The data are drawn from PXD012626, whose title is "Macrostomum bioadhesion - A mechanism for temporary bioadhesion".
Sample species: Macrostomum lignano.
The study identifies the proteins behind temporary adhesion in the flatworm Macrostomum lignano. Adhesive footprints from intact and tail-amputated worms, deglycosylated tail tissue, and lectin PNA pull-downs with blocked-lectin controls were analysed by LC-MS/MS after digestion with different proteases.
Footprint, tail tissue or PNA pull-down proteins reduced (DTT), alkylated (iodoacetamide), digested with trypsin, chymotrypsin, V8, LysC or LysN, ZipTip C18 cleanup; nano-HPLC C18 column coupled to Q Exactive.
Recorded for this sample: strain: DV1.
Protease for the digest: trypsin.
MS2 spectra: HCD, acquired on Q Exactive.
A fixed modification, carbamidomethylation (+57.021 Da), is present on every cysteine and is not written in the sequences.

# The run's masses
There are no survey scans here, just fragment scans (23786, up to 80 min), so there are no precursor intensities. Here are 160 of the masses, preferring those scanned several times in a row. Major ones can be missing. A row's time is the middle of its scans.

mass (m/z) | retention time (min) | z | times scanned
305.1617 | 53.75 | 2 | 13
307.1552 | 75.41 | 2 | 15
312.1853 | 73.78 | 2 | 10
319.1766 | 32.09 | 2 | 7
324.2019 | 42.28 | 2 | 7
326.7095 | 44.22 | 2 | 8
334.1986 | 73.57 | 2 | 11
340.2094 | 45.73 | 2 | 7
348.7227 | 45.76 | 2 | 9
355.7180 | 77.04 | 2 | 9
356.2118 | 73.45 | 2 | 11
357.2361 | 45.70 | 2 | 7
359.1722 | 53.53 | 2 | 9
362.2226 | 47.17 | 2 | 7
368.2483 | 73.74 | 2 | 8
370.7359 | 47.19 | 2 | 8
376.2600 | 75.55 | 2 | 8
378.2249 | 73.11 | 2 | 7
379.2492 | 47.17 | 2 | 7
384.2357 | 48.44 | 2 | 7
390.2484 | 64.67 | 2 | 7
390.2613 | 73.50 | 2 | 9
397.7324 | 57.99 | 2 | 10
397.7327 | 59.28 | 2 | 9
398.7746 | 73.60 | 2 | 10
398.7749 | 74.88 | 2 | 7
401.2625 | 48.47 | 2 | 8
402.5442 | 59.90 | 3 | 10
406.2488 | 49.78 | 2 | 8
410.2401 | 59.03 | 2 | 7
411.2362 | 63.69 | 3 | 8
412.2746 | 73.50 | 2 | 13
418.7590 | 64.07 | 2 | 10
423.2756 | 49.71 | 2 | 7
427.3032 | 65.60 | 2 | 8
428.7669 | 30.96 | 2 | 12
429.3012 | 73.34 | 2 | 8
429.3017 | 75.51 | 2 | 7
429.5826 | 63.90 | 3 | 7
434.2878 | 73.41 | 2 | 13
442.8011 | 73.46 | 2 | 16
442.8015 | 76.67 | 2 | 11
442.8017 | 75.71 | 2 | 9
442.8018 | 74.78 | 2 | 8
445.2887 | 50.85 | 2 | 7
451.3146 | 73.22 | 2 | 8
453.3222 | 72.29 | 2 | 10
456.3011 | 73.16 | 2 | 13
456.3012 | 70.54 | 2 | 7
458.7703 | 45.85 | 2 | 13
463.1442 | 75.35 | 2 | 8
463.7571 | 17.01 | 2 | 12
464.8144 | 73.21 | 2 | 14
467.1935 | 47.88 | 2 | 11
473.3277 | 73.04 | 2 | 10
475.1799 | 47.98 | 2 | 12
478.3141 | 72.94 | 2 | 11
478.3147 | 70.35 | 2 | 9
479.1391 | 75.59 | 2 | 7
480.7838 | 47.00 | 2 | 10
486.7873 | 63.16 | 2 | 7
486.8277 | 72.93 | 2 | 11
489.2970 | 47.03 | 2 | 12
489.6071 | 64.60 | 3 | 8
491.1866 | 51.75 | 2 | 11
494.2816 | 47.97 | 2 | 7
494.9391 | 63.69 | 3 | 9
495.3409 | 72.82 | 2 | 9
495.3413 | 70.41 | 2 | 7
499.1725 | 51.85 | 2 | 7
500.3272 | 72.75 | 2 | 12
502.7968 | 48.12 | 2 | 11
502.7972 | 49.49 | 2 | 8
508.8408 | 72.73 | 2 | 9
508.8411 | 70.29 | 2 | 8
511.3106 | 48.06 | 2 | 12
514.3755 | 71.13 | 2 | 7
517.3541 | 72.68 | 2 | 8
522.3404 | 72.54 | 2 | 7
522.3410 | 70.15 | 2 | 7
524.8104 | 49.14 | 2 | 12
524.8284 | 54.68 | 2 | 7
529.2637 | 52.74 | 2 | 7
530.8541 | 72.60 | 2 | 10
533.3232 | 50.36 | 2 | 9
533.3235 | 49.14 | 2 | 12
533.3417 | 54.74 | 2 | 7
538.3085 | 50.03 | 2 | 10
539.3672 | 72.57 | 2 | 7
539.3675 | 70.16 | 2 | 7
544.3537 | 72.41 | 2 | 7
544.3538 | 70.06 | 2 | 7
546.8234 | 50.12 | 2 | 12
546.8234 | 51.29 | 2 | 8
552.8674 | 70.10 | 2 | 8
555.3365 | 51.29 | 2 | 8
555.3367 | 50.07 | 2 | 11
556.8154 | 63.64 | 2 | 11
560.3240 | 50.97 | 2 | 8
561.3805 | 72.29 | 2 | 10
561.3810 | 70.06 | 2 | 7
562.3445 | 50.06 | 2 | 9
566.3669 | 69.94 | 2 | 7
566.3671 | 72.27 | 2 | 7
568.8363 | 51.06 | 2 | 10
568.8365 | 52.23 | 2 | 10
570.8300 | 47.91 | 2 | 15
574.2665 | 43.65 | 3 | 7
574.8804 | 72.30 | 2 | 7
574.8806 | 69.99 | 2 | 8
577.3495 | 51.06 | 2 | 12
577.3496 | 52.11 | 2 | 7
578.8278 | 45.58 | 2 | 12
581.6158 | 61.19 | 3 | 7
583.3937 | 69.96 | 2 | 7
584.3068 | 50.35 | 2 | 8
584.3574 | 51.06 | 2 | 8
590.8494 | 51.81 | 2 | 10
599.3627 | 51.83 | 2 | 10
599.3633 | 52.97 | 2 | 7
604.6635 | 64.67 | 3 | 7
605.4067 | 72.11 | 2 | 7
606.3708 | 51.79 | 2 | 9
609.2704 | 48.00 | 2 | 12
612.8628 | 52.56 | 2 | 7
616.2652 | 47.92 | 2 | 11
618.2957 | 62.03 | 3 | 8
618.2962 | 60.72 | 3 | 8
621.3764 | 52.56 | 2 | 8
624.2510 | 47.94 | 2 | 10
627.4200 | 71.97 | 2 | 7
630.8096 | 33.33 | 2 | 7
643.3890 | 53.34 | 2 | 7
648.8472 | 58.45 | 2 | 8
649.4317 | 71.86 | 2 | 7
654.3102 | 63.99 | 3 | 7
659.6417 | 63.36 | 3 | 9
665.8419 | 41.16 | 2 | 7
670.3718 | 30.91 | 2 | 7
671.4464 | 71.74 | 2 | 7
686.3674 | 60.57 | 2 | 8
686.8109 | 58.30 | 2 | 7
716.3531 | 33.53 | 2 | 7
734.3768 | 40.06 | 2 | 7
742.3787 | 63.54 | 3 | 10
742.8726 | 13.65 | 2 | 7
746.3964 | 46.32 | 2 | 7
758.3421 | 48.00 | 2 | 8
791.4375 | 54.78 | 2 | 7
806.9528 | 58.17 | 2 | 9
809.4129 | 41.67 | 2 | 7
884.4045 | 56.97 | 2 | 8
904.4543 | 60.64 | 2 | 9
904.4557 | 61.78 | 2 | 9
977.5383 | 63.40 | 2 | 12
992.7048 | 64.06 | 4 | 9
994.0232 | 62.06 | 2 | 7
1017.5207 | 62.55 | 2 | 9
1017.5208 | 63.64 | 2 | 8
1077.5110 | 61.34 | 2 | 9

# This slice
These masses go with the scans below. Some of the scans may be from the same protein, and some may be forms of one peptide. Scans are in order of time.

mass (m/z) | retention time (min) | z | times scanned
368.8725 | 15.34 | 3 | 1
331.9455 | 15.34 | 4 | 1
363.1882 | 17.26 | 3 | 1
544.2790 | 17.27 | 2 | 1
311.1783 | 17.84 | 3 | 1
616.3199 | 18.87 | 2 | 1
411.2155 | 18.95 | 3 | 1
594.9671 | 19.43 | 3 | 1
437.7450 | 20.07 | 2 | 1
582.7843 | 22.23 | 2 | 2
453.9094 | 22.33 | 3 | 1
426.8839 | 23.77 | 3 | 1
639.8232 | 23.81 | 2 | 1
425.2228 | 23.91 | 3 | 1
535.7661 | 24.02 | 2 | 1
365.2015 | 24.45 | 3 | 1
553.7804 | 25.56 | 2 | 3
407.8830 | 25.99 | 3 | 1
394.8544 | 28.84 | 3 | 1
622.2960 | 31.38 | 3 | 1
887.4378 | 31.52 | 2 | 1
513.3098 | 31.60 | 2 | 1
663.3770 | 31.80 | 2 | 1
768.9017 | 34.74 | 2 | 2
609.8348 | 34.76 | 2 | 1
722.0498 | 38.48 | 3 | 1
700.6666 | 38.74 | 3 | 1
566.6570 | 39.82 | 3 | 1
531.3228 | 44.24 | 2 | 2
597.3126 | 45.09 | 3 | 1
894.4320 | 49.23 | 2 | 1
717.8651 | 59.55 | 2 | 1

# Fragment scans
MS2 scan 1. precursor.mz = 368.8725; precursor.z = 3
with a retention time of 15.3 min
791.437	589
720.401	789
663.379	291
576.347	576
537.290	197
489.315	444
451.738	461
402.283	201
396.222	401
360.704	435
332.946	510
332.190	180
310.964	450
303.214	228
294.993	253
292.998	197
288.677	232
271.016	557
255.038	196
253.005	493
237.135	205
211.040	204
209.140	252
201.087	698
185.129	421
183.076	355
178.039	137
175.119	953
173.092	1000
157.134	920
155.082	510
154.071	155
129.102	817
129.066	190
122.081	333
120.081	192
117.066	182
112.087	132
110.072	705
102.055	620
Peak identities: E immonium = 102.055, R-17 immonium = 112.087, int. AG = 129.066, a2 = 157.134, int. AE-28 = 173.092, y1 = 175.119, int. AE-18 = 183.076, b2 = 185.129, int. AE = 201.087, y5^2 = 288.677, y2 = 303.214, y6^2 = 332.190, y7^2 = 360.704, y8^2 = 396.222, y3 = 402.283, y9-18^2 = 451.738, y4 = 489.315, y5 = 576.347, y6 = 663.379, y7 = 720.401, y8 = 791.437
Ranked matches:
#1 LAEAGSSSVKR	99%

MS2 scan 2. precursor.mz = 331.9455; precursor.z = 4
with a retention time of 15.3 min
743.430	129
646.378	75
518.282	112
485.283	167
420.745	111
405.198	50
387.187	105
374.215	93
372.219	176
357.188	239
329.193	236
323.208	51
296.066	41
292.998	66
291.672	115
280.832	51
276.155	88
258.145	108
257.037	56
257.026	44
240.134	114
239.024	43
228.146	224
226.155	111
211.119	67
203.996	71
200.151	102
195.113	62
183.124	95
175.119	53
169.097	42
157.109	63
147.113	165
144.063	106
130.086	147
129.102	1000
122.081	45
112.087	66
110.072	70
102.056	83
Peak identities: E immonium = 102.056, R-17 immonium = 112.087, y1-18 = 129.102, y1-17 = 130.086, y1 = 147.113, int. PP = 195.113, a2 = 200.151, b2-17 = 211.119, int. KP = 226.155, b2 = 228.146, y2-18 = 258.145, y2 = 276.155, y7^3 = 280.832, b5^2 = 291.672, int. KPP = 323.208, a3 = 329.193, b3 = 357.188, y6^2 = 372.219, y3-18 = 387.187, y3 = 405.198, y7^2 = 420.745, b4 = 485.283, y4 = 518.282, y5 = 646.378, y6 = 743.430
Ranked matches:
#1 RAEKPPKLEEK	99%

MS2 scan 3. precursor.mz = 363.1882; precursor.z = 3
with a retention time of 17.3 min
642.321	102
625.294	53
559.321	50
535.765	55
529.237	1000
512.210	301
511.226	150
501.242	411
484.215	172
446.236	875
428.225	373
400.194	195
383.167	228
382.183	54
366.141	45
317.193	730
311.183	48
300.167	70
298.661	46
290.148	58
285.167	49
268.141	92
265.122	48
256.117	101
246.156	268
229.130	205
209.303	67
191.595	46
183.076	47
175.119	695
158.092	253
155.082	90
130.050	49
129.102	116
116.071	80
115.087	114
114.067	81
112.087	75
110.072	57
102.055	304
Peak identities: E immonium = 102.055, R-17 immonium = 112.087, y1-17 = 158.092, y1 = 175.119, b3-18^2 = 191.595, y2-17 = 229.130, y2 = 246.156, b4-18^2 = 256.117, b4^2 = 265.122, b2-17 = 268.141, b2 = 285.167, y3-17 = 300.167, y3 = 317.193, b3-18 = 382.183, b3-17 = 383.167, b3 = 400.194, y4-18 = 428.225, y4 = 446.236, a4 = 501.242, b4-18 = 511.226, b4-17 = 512.210, b4 = 529.237, y5 = 559.321, b5-17 = 625.294, b5 = 642.321
Ranked matches:
#1 QRDEIEAAR	99%

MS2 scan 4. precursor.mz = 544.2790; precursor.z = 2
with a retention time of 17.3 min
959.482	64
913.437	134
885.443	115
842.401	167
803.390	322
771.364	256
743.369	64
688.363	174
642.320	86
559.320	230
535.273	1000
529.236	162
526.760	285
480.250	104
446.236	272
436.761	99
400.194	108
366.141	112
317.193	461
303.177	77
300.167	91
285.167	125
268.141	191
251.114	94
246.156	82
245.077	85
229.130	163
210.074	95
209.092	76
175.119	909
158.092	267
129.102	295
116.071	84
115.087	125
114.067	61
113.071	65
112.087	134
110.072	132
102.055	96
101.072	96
The same neutral mass as scan 3, in a different charge state and at about the same time. Shared peaks include that scan's b3, b4, b5, y1, y2, y3, y4 and y5.
Peak identities: a1 = 101.072, E immonium = 102.055, R-17 immonium = 112.087, y1-17 = 158.092, y1 = 175.119, y2-17 = 229.130, int. DE = 245.077, y2 = 246.156, b2-17 = 268.141, b2 = 285.167, y3-17 = 300.167, y3 = 317.193, b3 = 400.194, y4 = 446.236, y8^2 = 480.250, b4 = 529.236, precursor-18^2 = 535.273, y5 = 559.320, b5 = 642.320, y6 = 688.363, a6 = 743.369, b6 = 771.364, y7 = 803.390, b7 = 842.401, a8 = 885.443, b8 = 913.437, y8 = 959.482
Ranked matches:
#1 QRDEIEAAR	99%

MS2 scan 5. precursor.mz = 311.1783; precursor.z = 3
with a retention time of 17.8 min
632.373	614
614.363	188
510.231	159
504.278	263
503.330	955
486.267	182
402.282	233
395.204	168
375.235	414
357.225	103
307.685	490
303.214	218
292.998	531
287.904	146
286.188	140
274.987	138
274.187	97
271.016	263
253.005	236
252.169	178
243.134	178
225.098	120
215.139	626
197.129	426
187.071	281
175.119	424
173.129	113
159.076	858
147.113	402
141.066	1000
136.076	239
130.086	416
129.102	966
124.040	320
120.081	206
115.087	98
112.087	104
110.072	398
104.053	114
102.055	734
Peak identities: E immonium = 102.055, R-17 immonium = 112.087, y1-18 = 129.102, y1-17 = 130.086, y1 = 147.113, a2 = 159.076, b2 = 187.071, y4^2 = 252.169, y2-17 = 286.188, y2 = 303.214, y5-18^2 = 307.685, int. TVR = 357.225, y3 = 402.282, int. ETVR = 486.267, y4 = 503.330, y5-18 = 614.363, y5 = 632.373
Ranked matches:
#1 GELETVRK	99%

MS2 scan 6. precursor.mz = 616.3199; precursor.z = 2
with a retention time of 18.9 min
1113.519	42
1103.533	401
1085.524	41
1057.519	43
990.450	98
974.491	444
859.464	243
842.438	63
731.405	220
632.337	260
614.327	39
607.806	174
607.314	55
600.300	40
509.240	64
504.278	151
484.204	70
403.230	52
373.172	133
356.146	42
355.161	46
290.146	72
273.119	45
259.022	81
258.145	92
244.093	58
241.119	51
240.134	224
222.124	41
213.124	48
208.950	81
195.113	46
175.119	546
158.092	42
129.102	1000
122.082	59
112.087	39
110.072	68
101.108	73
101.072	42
Peak identities: Q immonium = 101.072, a1 = 101.108, R-17 immonium = 112.087, y1-17 = 158.092, y1 = 175.119, b2-18 = 240.134, b2-17 = 241.119, int. DQ = 244.093, b2 = 258.145, y2-17 = 273.119, y2 = 290.146, b3-18 = 355.161, b3-17 = 356.146, b3 = 373.172, y3 = 403.230, b4-17 = 484.204, y4 = 504.278, b5 = 600.300, precursor-18^2 = 607.314, precursor-17^2 = 607.806, y5-18 = 614.327, y5 = 632.337, y6 = 731.405, y7-17 = 842.438, y7 = 859.464, y8 = 974.491, b9 = 1057.519, y9-18 = 1085.524, y9 = 1103.533
Ranked matches:
#1 KEDQVQTIDR	99%

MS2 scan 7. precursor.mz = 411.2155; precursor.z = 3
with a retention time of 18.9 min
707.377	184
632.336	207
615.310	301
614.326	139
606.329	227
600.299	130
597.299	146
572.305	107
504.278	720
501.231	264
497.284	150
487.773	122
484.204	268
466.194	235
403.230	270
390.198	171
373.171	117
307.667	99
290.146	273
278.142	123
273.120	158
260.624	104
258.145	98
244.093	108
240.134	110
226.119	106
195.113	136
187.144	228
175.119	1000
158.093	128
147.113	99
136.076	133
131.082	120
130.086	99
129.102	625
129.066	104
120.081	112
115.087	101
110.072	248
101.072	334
Same neutral mass as scan 6, at another charge and at about the same time. Shared peaks include that scan's b2, b3, b5, y1, y2, y3, y4 and y5.
Peak identities: Q immonium = 101.072, y1-17 = 158.093, y1 = 175.119, b2-18 = 240.134, int. DQ = 244.093, b2 = 258.145, y2-17 = 273.120, y2 = 290.146, y5-18^2 = 307.667, b3 = 373.171, y3 = 403.230, b4-17 = 484.204, b4 = 501.231, y4 = 504.278, a5 = 572.305, b5 = 600.299, y5-18 = 614.326, y5-17 = 615.310, y5 = 632.336
Ranked matches:
#1 KEDQVQTIDR	99%

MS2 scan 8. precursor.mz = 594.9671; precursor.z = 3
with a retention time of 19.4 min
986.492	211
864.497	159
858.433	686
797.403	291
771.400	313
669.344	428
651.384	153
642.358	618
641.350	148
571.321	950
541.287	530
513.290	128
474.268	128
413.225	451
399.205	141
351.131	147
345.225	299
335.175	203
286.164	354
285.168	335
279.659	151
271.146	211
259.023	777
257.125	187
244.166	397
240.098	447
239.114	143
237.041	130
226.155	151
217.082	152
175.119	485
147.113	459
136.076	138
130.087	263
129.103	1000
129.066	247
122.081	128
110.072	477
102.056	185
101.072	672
Peak identities: Q immonium = 101.072, E immonium = 102.056, y1 = 175.119, int. SE = 217.082, int. QQ = 257.125, b4^2 = 271.146, b2 = 285.168, y5^2 = 286.164, b5^2 = 335.175, y3 = 345.225, b6^2 = 399.205, b3 = 413.225, y4 = 474.268, a4 = 513.290, b4 = 541.287, y5 = 571.321, a5 = 641.350, y6 = 642.358, b5 = 669.344, y7 = 771.400, b6 = 797.403, y8 = 858.433, y9 = 986.492
Ranked matches:
#1 RQQQQQQSEAPEGIR	99%

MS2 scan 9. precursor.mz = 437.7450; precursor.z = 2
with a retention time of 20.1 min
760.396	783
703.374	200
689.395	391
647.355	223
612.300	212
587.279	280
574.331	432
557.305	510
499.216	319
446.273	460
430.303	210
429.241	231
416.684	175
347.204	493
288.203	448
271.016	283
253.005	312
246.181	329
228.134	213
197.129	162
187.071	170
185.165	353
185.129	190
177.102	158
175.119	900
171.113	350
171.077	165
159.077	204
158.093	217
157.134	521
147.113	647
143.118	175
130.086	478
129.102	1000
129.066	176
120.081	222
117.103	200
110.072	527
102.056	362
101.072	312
Peak identities: Q immonium = 101.072, E immonium = 102.056, a2 = 143.118, y1-17 = 158.093, b2 = 171.113, y1 = 175.119, y3 = 347.204, y4-17 = 429.241, y4 = 446.273, y5-17 = 557.305, y5 = 574.331, y6 = 703.374, y7 = 760.396
Ranked matches:
#1 LGEQVATR with an M+1 precursor	90%

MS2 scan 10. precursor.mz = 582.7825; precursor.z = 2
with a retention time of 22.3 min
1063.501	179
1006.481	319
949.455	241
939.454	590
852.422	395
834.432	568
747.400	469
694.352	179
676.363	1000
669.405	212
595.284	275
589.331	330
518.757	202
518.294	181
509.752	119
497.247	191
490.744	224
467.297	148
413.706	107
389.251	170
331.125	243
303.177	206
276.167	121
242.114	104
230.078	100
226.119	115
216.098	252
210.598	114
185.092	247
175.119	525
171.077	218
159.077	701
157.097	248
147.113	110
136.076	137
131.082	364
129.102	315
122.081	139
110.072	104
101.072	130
Peak identities: a2 = 131.082, b2 = 159.077, y1 = 175.119, b3 = 216.098, int. GGD = 230.078, y2 = 276.167, b4 = 331.125, y3 = 389.251, y4 = 518.294, y5 = 589.331, y6 = 676.363, y7 = 747.400, y8 = 834.432, y9 = 949.455, y10 = 1006.481, y11 = 1063.501
Ranked matches:
#1 TGGDSASAELTR	90%
Probable second peptide in the scan: GAPSGTVYEQR, 2+, precursor 582.79. Ions: b3 = 226.119, y2 = 303.177, y4 = 595.284, y5 = 694.352, y7 = 852.422, y8 = 939.454

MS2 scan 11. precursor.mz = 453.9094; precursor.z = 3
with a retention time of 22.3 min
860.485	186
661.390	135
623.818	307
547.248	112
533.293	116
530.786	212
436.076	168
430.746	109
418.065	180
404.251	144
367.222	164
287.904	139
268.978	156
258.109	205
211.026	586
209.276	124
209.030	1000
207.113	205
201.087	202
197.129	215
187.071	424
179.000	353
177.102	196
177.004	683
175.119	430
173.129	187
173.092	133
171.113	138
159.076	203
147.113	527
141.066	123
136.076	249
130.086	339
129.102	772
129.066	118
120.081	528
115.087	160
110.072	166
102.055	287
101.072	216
Peak identities: Q immonium = 101.072, E immonium = 102.055, y1-18 = 129.102, y1-17 = 130.086, y1 = 147.113, b2 = 171.113, int. GEA = 258.109, y4 = 404.251, y8^2 = 430.746, y10^2 = 530.786, y5 = 533.293, y12^2 = 623.818, y6 = 661.390, y8 = 860.485
Ranked matches:
#1 IGEAEAQKESGIK	99%

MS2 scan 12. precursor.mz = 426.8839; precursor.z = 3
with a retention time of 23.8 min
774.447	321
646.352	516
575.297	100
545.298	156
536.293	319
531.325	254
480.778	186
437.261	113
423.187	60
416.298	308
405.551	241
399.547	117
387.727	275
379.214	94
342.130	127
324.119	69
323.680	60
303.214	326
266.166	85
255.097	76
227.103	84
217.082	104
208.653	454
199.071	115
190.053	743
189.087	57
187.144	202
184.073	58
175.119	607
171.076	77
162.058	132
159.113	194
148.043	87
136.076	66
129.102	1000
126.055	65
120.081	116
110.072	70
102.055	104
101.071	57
Peak identities: E immonium = 102.055, a1 = 162.058, y1 = 175.119, int. ES-28 = 189.087, b1 = 190.053, int. ES-18 = 199.071, y3^2 = 208.653, int. ES = 217.082, b2-64 = 255.097, y4^2 = 266.166, y2 = 303.214, y5^2 = 323.680, b3-64 = 342.130, y6-17^2 = 379.214, y6^2 = 387.727, precursor-64^3 = 405.551, y3 = 416.298, y7^2 = 437.261, y8^2 = 480.778, y4 = 531.325, y9-18^2 = 536.293, y9^2 = 545.298, y5 = 646.352, y6 = 774.447
Ranked matches:
#1 [+42.0106]-M[+15.9949]ESVKDDLKR	99%

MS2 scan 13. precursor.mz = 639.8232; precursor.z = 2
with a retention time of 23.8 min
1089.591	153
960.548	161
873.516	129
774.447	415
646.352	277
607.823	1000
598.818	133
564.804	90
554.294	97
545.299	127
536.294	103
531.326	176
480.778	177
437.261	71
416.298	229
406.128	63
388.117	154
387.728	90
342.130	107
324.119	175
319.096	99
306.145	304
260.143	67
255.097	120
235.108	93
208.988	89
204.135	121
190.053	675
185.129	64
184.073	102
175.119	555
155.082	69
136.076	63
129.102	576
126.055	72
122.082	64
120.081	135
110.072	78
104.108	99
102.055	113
Same neutral mass as scan 12, in a different charge state and at about the same time. Shared peaks include that scan's y3, y4, y5, y6, y6^2, y7^2, y8^2 and y9^2.
Peak identities: E immonium = 102.055, y1 = 175.119, b1 = 190.053, b2-64 = 255.097, b2 = 319.096, b3-64 = 342.130, y6^2 = 387.728, b3-18 = 388.117, b3 = 406.128, y3 = 416.298, y7^2 = 437.261, y8^2 = 480.778, y4 = 531.326, y9-18^2 = 536.294, y9^2 = 545.299, precursor-64^2 = 607.823, y5 = 646.352, y6 = 774.447, y7 = 873.516, y8 = 960.548, y9 = 1089.591
Ranked matches:
#1 [+42.0106]-M[+15.9949]ESVKDDLKR	99%

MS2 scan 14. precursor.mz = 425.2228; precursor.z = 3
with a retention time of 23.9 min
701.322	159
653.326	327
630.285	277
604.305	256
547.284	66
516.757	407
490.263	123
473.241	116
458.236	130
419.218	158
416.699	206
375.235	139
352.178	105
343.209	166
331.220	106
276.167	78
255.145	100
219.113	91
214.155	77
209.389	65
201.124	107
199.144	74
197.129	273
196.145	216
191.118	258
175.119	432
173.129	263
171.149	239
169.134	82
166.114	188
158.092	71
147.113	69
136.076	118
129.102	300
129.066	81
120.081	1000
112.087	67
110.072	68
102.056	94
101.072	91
Peak identities: a1 = 101.072, E immonium = 102.056, R-17 immonium = 112.087, y1-17 = 158.092, y2^2 = 166.114, y1 = 175.119, a2 = 214.155, y2 = 331.220, y5^2 = 352.178, y6^2 = 416.699, precursor-18^3 = 419.218, y7^2 = 473.241, y8^2 = 516.757
Ranked matches:
#1 QLSLEEQDRR	99%

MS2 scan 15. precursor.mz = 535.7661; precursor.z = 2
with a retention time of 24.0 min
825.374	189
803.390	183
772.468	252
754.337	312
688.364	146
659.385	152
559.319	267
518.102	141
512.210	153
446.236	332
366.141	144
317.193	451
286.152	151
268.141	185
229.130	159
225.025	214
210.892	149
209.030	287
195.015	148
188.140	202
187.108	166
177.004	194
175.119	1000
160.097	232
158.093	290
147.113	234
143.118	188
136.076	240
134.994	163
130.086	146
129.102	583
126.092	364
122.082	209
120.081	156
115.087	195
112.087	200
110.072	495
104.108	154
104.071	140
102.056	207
Relative to scan 3, the neutral mass is about 17.03 Da lighter. The peaks in common include that scan's y1, y3, y4 and y5. Shifted by that mass: scan 3's b2 to 268.141, b4 to 512.210.
Peak identities: E immonium = 102.056, R-17 immonium = 112.087, y1-17 = 158.093, y1 = 175.119, y2-17 = 229.130, b2 = 268.141, y3 = 317.193, b3-17 = 366.141, y4 = 446.236, b4 = 512.210, y5 = 559.319, y6 = 688.364, b6 = 754.337, y7 = 803.390, b7 = 825.374
Ranked matches:
#1 [-17.0265]-QRDEIEAAR	99%

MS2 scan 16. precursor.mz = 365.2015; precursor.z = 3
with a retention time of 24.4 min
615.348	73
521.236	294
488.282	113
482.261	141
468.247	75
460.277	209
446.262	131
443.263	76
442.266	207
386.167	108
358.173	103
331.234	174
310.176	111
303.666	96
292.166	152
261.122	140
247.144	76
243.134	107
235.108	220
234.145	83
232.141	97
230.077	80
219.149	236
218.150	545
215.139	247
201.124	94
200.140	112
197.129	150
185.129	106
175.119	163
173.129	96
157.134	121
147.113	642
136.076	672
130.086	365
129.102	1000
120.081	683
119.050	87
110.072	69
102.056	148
Peak identities: E immonium = 102.056, y1-18 = 129.102, y1-17 = 130.086, Y immonium = 136.076, y1 = 147.113, int. IA-28 = 157.134, int. IA = 185.129, y2-18 = 200.140, y2-17 = 201.124, int. IE-28 = 215.139, y2 = 218.150, int. ND = 230.077, int. IE = 243.134, b4^2 = 261.122, b2 = 292.166, y3 = 331.234, int. KND = 358.173, y4-18 = 442.266, y4 = 460.277, b4 = 521.236
Ranked matches:
#1 YKNDIEIAK	99%

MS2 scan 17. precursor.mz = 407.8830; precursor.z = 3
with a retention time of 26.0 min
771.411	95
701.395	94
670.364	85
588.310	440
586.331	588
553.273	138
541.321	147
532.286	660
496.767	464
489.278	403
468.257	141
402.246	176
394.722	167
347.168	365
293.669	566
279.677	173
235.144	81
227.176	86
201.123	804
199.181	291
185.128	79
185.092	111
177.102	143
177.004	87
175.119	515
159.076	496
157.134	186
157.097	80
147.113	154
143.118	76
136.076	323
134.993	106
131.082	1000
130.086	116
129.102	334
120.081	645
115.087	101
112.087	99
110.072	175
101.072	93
Peak identities: R-17 immonium = 112.087, F immonium = 120.081, a2 = 131.082, b2 = 159.076, y1 = 175.119, y5^2 = 279.677, y7^2 = 394.722, y8^2 = 468.257, y9^2 = 496.767, y10^2 = 532.286, y5-17 = 541.321, y6-17 = 670.364, y7-17 = 771.411
Ranked matches:
#1 SAAGFTEGGLRR	99%

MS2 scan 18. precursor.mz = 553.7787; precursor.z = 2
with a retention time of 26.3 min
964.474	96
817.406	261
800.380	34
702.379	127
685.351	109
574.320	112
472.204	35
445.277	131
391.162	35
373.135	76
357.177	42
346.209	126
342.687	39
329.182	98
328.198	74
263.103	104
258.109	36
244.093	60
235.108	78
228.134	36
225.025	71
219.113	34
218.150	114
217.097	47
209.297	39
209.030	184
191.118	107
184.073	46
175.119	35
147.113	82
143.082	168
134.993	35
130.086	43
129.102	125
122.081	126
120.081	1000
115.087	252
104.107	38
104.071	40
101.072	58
Peak identities: Q immonium = 101.072, a2 = 115.087, F immonium = 120.081, y1-18 = 129.102, y1-17 = 130.086, b2 = 143.082, y1 = 147.113, int. AF-28 = 191.118, y2 = 218.150, int. AF = 219.113, int. VQ = 228.134, int. FD-28 = 235.108, int. DQ = 244.093, int. QE = 258.109, int. FD = 263.103, y3-18 = 328.198, y3-17 = 329.182, y6-18^2 = 342.687, y3 = 346.209, int. QEV = 357.177, int. DQE = 373.135, int. FDQ = 391.162, y4 = 445.277, int. DQEV = 472.204, y5 = 574.320, y6-17 = 685.351, y6 = 702.379, y7-17 = 800.380, y7 = 817.406, y8 = 964.474
Ranked matches:
#1 AAFDQEVQAK	99%

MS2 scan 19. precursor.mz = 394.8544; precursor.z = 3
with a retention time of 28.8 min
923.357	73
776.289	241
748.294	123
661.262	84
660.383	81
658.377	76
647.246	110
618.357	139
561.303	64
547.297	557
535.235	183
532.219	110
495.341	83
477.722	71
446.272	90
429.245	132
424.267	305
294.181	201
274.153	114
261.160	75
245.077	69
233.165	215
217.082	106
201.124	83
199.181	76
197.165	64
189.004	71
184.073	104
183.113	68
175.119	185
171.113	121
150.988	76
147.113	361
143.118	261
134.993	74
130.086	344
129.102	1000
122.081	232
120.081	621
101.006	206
Peak identities: F immonium = 120.081, y1-18 = 129.102, y1-17 = 130.086, y1 = 147.113, a2 = 201.124, y2 = 294.181, y7^2 = 477.722, int. DEMR = 532.219, y8^2 = 535.235
Ranked matches:
#1 LDEMRDEFK	99%

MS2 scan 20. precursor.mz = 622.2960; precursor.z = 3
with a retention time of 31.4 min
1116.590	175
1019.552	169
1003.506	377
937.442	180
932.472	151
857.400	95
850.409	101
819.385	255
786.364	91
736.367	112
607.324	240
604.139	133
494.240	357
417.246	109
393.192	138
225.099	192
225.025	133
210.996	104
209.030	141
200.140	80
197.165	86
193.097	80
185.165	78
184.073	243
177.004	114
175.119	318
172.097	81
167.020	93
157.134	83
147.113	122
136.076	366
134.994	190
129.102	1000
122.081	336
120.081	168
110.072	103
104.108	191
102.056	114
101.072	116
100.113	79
Peak identities: Q immonium = 101.072, E immonium = 102.056, y1 = 175.119, b2 = 200.140, y3 = 393.192, y4 = 494.240, y5 = 607.324, y6 = 736.367, b7 = 786.364, y7 = 850.409, b8 = 857.400, y8 = 937.442
Ranked matches:
#1 AKEEEAQAASNELTSMR	99%
Probable second peptide in the scan: KLAITEGDLER, 2+, precursor 622.85. Ions: y3 = 417.246, y7 = 819.385, y8 = 932.472, y9 = 1003.506, y10 = 1116.590

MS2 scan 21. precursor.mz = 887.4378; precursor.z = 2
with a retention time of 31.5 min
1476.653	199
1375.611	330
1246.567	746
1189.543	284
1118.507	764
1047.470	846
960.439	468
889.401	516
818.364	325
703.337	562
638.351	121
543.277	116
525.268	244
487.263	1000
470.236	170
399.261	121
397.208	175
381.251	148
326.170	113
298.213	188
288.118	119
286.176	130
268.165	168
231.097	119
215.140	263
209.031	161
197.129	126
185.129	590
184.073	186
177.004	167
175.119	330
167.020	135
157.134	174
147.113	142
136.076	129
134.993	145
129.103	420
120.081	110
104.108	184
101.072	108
Peak identities: Q immonium = 101.072, a2 = 157.134, y1 = 175.119, b2 = 185.129, int. LT-18 = 197.129, int. LT = 215.140, int. TE = 231.097, int. ALT-18 = 268.165, int. ALT = 286.176, int. TEG = 288.118, b3 = 298.213, b4-18 = 381.251, b4 = 399.261, y4-17 = 470.236, y4 = 487.263, b7-18 = 638.351, y6 = 703.337, y7 = 818.364, y8 = 889.401, y9 = 960.439, y10 = 1047.470, y11 = 1118.507, y12 = 1189.543, y13 = 1246.567, y14 = 1375.611, y15 = 1476.653
Ranked matches:
#1 LALTEGAASAADSEPSQR	99%

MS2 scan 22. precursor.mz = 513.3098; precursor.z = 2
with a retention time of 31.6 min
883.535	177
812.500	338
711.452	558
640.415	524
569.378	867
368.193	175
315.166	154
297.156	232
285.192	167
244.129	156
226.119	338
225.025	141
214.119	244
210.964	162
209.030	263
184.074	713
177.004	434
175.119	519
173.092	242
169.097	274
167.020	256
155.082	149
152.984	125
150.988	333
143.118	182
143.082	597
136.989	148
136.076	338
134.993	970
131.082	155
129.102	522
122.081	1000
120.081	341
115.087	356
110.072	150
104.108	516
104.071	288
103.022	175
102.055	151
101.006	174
Peak identities: a2 = 115.087, b2 = 143.082, y1 = 175.119, b3 = 214.119, int. AAT-18 = 226.119, int. AAT = 244.129, y5^2 = 285.192, b4-18 = 297.156, b4 = 315.166, b5-18 = 368.193, y5 = 569.378, y6 = 640.415, y7 = 711.452, y8 = 812.500, y9 = 883.535
Ranked matches:
#1 AAATAAPLLAR	99%

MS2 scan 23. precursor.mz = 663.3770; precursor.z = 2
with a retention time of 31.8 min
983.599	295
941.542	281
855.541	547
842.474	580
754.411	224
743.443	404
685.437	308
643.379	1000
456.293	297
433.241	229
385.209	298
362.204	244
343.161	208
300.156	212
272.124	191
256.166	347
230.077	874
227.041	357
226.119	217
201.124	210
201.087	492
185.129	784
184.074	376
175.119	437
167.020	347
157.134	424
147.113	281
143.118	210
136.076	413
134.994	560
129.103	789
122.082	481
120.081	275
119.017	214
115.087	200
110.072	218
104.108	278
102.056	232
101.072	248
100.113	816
Peak identities: Q immonium = 101.072, E immonium = 102.056, y1-18 = 129.103, y1 = 147.113, a2 = 157.134, b2 = 185.129, b3 = 256.166, int. AAE = 272.124, int. AEV = 300.156, y4 = 362.204, b4 = 385.209, y5 = 433.241, y7 = 643.379, y8-17 = 754.411, y9 = 842.474, y10 = 941.542
Ranked matches:
#1 LAAEVAQPLAGASK	99%

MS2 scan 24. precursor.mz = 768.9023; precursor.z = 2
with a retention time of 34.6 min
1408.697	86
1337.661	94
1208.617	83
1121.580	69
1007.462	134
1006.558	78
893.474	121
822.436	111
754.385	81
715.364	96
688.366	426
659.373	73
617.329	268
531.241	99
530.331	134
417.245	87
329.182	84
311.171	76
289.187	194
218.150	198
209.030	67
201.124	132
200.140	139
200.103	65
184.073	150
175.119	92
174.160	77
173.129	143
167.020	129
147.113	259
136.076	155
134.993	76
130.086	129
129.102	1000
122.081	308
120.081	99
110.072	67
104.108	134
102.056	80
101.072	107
Peak identities: Q immonium = 101.072, E immonium = 102.056, y1-18 = 129.102, y1-17 = 130.086, Y immonium = 136.076, y1 = 147.113, int. QA = 200.103, b2 = 200.140, y2-17 = 201.124, y2 = 218.150, y3 = 289.187, b3-18 = 311.171, b3 = 329.182, y4 = 417.245, y5 = 530.331, b5 = 531.241, y6 = 659.373, b7 = 715.364, y7 = 822.436, y8 = 893.474, y9 = 1006.558, b9 = 1007.462, y10 = 1121.580, y11 = 1208.617, y12 = 1337.661, y13 = 1408.697
Ranked matches:
#1 KAESDLAYELQAAK	99%

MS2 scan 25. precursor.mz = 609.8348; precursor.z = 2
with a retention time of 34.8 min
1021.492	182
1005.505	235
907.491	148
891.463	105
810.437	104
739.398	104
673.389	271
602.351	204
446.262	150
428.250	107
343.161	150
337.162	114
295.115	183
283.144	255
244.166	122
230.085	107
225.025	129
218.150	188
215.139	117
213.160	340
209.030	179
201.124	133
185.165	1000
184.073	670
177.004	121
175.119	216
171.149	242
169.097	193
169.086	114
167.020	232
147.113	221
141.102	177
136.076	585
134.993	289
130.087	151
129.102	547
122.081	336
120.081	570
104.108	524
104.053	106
Peak identities: M immonium = 104.053, y1-18 = 129.102, y1-17 = 130.087, y1 = 147.113, a2 = 185.165, y2-17 = 201.124, b2 = 213.160, y2 = 218.150, int. AGVD = 343.161, y4-18 = 428.250, y4 = 446.262, y6 = 602.351, y7 = 673.389, y9 = 891.463, y10 = 1005.505
Ranked matches:
#1 IVNSMAGVDIAK with an M+1 precursor	99%

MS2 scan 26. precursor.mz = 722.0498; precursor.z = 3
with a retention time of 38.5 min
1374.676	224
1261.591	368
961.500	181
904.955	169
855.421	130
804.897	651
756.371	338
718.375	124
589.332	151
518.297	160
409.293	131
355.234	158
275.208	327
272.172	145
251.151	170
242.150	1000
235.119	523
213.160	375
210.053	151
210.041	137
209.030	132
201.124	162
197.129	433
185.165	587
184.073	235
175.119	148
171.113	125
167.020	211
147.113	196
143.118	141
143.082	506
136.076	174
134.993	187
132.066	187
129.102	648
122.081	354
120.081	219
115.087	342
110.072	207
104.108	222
Peak identities: H immonium = 110.072, a2 = 115.087, y1-18 = 129.102, b2 = 143.082, int. AV-28 = 143.118, y1 = 147.113, int. AV = 171.113, int. VI-28 = 185.165, int. VT = 201.124, int. VI = 213.160, int. PH = 235.119, b3 = 242.150, int. HL = 251.151, y2 = 275.208, b4 = 355.234, y5 = 518.297, y6 = 589.332, y7 = 718.375, y14^2 = 756.371, y15^2 = 804.897, y16^2 = 855.421, y17^2 = 904.955, y18^2 = 961.500, y12 = 1261.591, y13 = 1374.676
Ranked matches:
#1 AAVIVTPHLAELDDEAAGDKK with an M+1 precursor	99%

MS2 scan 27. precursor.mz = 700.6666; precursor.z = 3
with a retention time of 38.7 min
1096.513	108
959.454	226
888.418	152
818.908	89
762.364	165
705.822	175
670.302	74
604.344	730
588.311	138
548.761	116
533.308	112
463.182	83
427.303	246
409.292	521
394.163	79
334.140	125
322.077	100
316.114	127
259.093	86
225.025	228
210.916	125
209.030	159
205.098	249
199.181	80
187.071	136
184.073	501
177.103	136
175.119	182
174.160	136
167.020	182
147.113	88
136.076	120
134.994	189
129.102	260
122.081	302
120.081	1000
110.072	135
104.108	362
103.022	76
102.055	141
Peak identities: no assignments
Ranked matches: none found
Several fragments fit a peptide of similar m/z: FGEELLANEHANADNIGER, 3+, precursor 700.33. Ions: y1 = 175.119, b2 = 205.098, b3 = 334.140, b4 = 463.182, y5 = 588.311, y8 = 888.418, y9 = 959.454, y10 = 1096.513

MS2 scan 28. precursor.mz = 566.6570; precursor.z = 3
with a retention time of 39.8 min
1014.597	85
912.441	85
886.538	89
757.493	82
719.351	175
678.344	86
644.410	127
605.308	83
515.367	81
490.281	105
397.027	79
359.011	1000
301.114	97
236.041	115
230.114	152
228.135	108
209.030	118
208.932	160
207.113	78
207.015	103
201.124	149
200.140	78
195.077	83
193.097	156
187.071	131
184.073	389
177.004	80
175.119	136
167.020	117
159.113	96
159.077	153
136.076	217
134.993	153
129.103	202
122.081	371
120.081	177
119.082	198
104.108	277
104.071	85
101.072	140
Peak identities: Q immonium = 101.072, y1-18 = 129.103, b2 = 230.114, y4 = 515.367, y5 = 644.410, y6 = 757.493, y7 = 886.538, y8 = 1014.597
Ranked matches:
#1 TQQINVQELEIVRK	90%

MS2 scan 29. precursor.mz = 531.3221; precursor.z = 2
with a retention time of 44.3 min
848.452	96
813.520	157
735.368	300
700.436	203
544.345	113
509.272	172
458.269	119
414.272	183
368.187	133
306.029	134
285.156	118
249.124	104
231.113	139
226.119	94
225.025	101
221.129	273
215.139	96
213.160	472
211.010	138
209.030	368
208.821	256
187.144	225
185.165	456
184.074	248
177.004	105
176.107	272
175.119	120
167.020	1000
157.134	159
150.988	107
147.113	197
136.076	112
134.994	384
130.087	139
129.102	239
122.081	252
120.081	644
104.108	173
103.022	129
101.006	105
Peak identities: F immonium = 120.081, y1-18 = 129.102, y1-17 = 130.087, y1 = 147.113, a2 = 221.129, b2-18 = 231.113, b2 = 249.124, int. VGQ = 285.156, y5 = 544.345, y7 = 700.436, y8 = 813.520
Ranked matches:
#1 FTLGVGQVIK	90%

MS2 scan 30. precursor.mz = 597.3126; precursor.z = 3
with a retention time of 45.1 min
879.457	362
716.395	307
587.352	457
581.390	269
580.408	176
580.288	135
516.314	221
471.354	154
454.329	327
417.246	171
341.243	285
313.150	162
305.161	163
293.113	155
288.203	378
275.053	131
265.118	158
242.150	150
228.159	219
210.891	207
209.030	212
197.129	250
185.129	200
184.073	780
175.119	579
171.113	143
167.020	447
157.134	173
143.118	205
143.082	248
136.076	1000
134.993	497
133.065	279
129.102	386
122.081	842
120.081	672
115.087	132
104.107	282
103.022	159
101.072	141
Peak identities: Y immonium = 136.076, y1 = 175.119, y2 = 288.203, y3 = 417.246, y7 = 879.457
Ranked matches:
#1 LLN[+0.9840]YPTHADYALELR	20%
#2 LLNYPTHADYALELR with an M+1 precursor	20%
A deamidated peptide is hard to tell from a heavier isotope of the unmodified one.

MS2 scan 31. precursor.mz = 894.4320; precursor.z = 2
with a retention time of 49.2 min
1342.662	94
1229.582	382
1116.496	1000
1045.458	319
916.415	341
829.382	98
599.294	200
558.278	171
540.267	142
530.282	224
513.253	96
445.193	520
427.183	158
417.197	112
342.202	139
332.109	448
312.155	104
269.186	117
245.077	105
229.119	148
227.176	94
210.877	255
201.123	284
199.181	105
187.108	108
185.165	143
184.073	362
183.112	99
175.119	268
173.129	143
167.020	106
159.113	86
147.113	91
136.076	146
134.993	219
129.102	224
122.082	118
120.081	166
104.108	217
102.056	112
Peak identities: E immonium = 102.056, F immonium = 120.081, Y immonium = 136.076, a2 = 173.129, y1 = 175.119, b2-18 = 183.112, int. LI-28 = 199.181, b2 = 201.123, int. LI = 227.176, int. DL = 229.119, int. ED = 245.077, b3-18 = 312.155, int. SED = 332.109, int. DLI = 342.202, a4 = 417.197, b4-18 = 427.183, b4 = 445.193, a5 = 530.282, b5-18 = 540.267, b5 = 558.278, y4 = 599.294, y6 = 829.382, y7 = 916.415, y8 = 1045.458, y9 = 1116.496, y10 = 1229.582, y11 = 1342.662
Ranked matches:
#1 LSEDLIAESTEFYNR with an M+1 precursor	99%

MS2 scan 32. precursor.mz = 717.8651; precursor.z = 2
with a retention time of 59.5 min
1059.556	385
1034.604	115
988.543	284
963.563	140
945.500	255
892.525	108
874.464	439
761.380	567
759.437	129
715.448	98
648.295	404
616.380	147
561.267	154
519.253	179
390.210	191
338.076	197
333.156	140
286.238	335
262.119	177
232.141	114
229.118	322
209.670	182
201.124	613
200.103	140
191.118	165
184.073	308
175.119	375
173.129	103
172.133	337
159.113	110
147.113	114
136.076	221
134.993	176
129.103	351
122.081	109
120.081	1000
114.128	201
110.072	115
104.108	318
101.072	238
Peak identities: F immonium = 120.081, y1 = 175.119, a2 = 201.124, b2 = 229.118, y2 = 232.141, int. FN = 262.119, int. FNA = 333.156, y4 = 390.210, y5 = 519.253, b5 = 561.267, y6 = 648.295, y7 = 761.380, y8 = 874.464, y9 = 945.500
Ranked matches:
#1 DLFNALLEESAGR	99%

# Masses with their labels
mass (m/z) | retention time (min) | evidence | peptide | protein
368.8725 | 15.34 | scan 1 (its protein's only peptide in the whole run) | LAEAGSSSVKR | Helicase ATP-binding domain-containing protein (A0A1I8G1Z6) (rests on one peptide)
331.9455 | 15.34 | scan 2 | RAEKPPKLEEK | Alpha-actinin (A0A267DFV1)
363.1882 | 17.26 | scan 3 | QRDEIEAAR | FERM domain-containing protein (A0A267EGW8)
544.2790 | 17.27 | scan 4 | QRDEIEAAR | FERM domain-containing protein (A0A267EGW8)
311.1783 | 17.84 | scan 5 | GELETVRK | FERM domain-containing protein (A0A267EGW8)
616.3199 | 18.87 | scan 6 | KEDQVQTIDR | FERM domain-containing protein (A0A267EGW8)
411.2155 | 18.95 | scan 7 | KEDQVQTIDR | FERM domain-containing protein (A0A267EGW8)
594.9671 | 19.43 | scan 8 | RQQQQQQSEAPEGIR | Uncharacterized protein (A0A267GMY4)
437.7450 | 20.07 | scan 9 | LGEQVATR with an M+1 precursor | transketolase (A0A267FS13)
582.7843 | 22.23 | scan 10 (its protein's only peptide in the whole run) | TGGDSASAELTR | Peptidase_M3 domain-containing protein (A0A1I8IUL6) (rests on one peptide)
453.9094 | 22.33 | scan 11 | IGEAEAQKESGIK | PHB domain-containing protein (A0A1I8HKJ4)
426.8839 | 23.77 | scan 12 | [+42.0106]-M[+15.9949]ESVKDDLKR | K Homology domain-containing protein (A0A267GC81)
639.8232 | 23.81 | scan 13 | [+42.0106]-M[+15.9949]ESVKDDLKR | K Homology domain-containing protein (A0A267GC81)
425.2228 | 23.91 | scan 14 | QLSLEEQDRR | Alpha-actinin (A0A267DFV1)
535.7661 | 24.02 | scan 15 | [-17.0265]-QRDEIEAAR | FERM domain-containing protein (A0A267EGW8)
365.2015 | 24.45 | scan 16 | YKNDIEIAK | PHB domain-containing protein (A0A1I8HKJ4)
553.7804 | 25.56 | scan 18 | AAFDQEVQAK | PHB domain-containing protein (A0A1I8HKJ4)
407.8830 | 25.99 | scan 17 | SAAGFTEGGLRR | Uncharacterized protein (A0A267GMY4)
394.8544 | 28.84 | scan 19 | LDEMRDEFK | FERM domain-containing protein (A0A267EGW8)
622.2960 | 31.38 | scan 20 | AKEEEAQAASNELTSMR | FERM domain-containing protein (A0A267EGW8)
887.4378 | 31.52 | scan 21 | LALTEGAASAADSEPSQR | Uncharacterized protein (A0A267GMY4)
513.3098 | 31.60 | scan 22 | AAATAAPLLAR | Uncharacterized protein (A0A267GMY4)
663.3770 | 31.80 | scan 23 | LAAEVAQPLAGASK | a variant or close relative of PHB domain-containing protein (A0A1I8HKJ4)
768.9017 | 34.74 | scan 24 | KAESDLAYELQAAK | PHB domain-containing protein (A0A1I8HKJ4)
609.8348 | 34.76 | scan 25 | IVNSMAGVDIAK with an M+1 precursor | PHB domain-containing protein (A0A1I8HKJ4)
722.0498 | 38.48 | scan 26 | AAVIVTPHLAELDDEAAGDKK with an M+1 precursor | FERM domain-containing protein (A0A267EGW8)
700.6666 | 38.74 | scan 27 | no label | -
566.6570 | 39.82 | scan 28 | TQQINVQELEIVRK | PHB domain-containing protein (A0A1I8HKJ4)
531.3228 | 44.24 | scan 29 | FTLGVGQVIK | peptidylprolyl isomerase (A0A1I8HDY4)
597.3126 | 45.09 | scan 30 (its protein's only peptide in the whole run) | LLN[+0.9840]YPTHADYALELR (only a guess) | Peptidase_M3 domain-containing protein (A0A1I8IUL6), if the peptide is right (rests on one peptide)
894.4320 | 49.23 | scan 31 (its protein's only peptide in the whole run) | LSEDLIAESTEFYNR with an M+1 precursor | Peptidase_M3 domain-containing protein (A0A1I8IUL6) (rests on one peptide)
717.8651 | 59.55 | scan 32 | DLFNALLEESAGR | K Homology domain-containing protein (A0A267GC81)

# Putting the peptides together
- Scans 2 and 14: 2 peptides of Alpha-actinin (BOX15_Mlig007449g5, A0A267DFV1). These scans cover residues 355-365 and 697-706 of its 928 residues.
- Scans 3, 4, 5, 6, 7, 15, 19, 20 and 26: 6 peptides of FERM domain-containing protein (BOX15_Mlig023185g1, A0A267EGW8). These scans cover residues 380-388, 425-449, 465-485, 516-524 and 528-537 of its 571 residues.
- Scans 8, 17, 21 and 22: 4 peptides of Uncharacterized protein (BOX15_Mlig014187g1, A0A267GMY4). These scans cover residues 46-68, 171-185 and 291-308 of its 318 residues.
- Scans 10 and 31: 2 peptides of Peptidase_M3 domain-containing protein (A0A1I8IUL6). These scans cover residues 60-74 and 155-166 of its 707 residues. Scan 30 may belong here too.
- Scans 11, 16, 18, 23, 24, 25 and 28: 7 peptides of PHB domain-containing protein (A0A1I8HKJ4) or of its close relatives.
- Scans 12, 13 and 32: 2 peptides of K Homology domain-containing protein (BOX15_Mlig033523g1, A0A267GC81). These scans cover residues 1-10 and 90-102 of its 372 residues.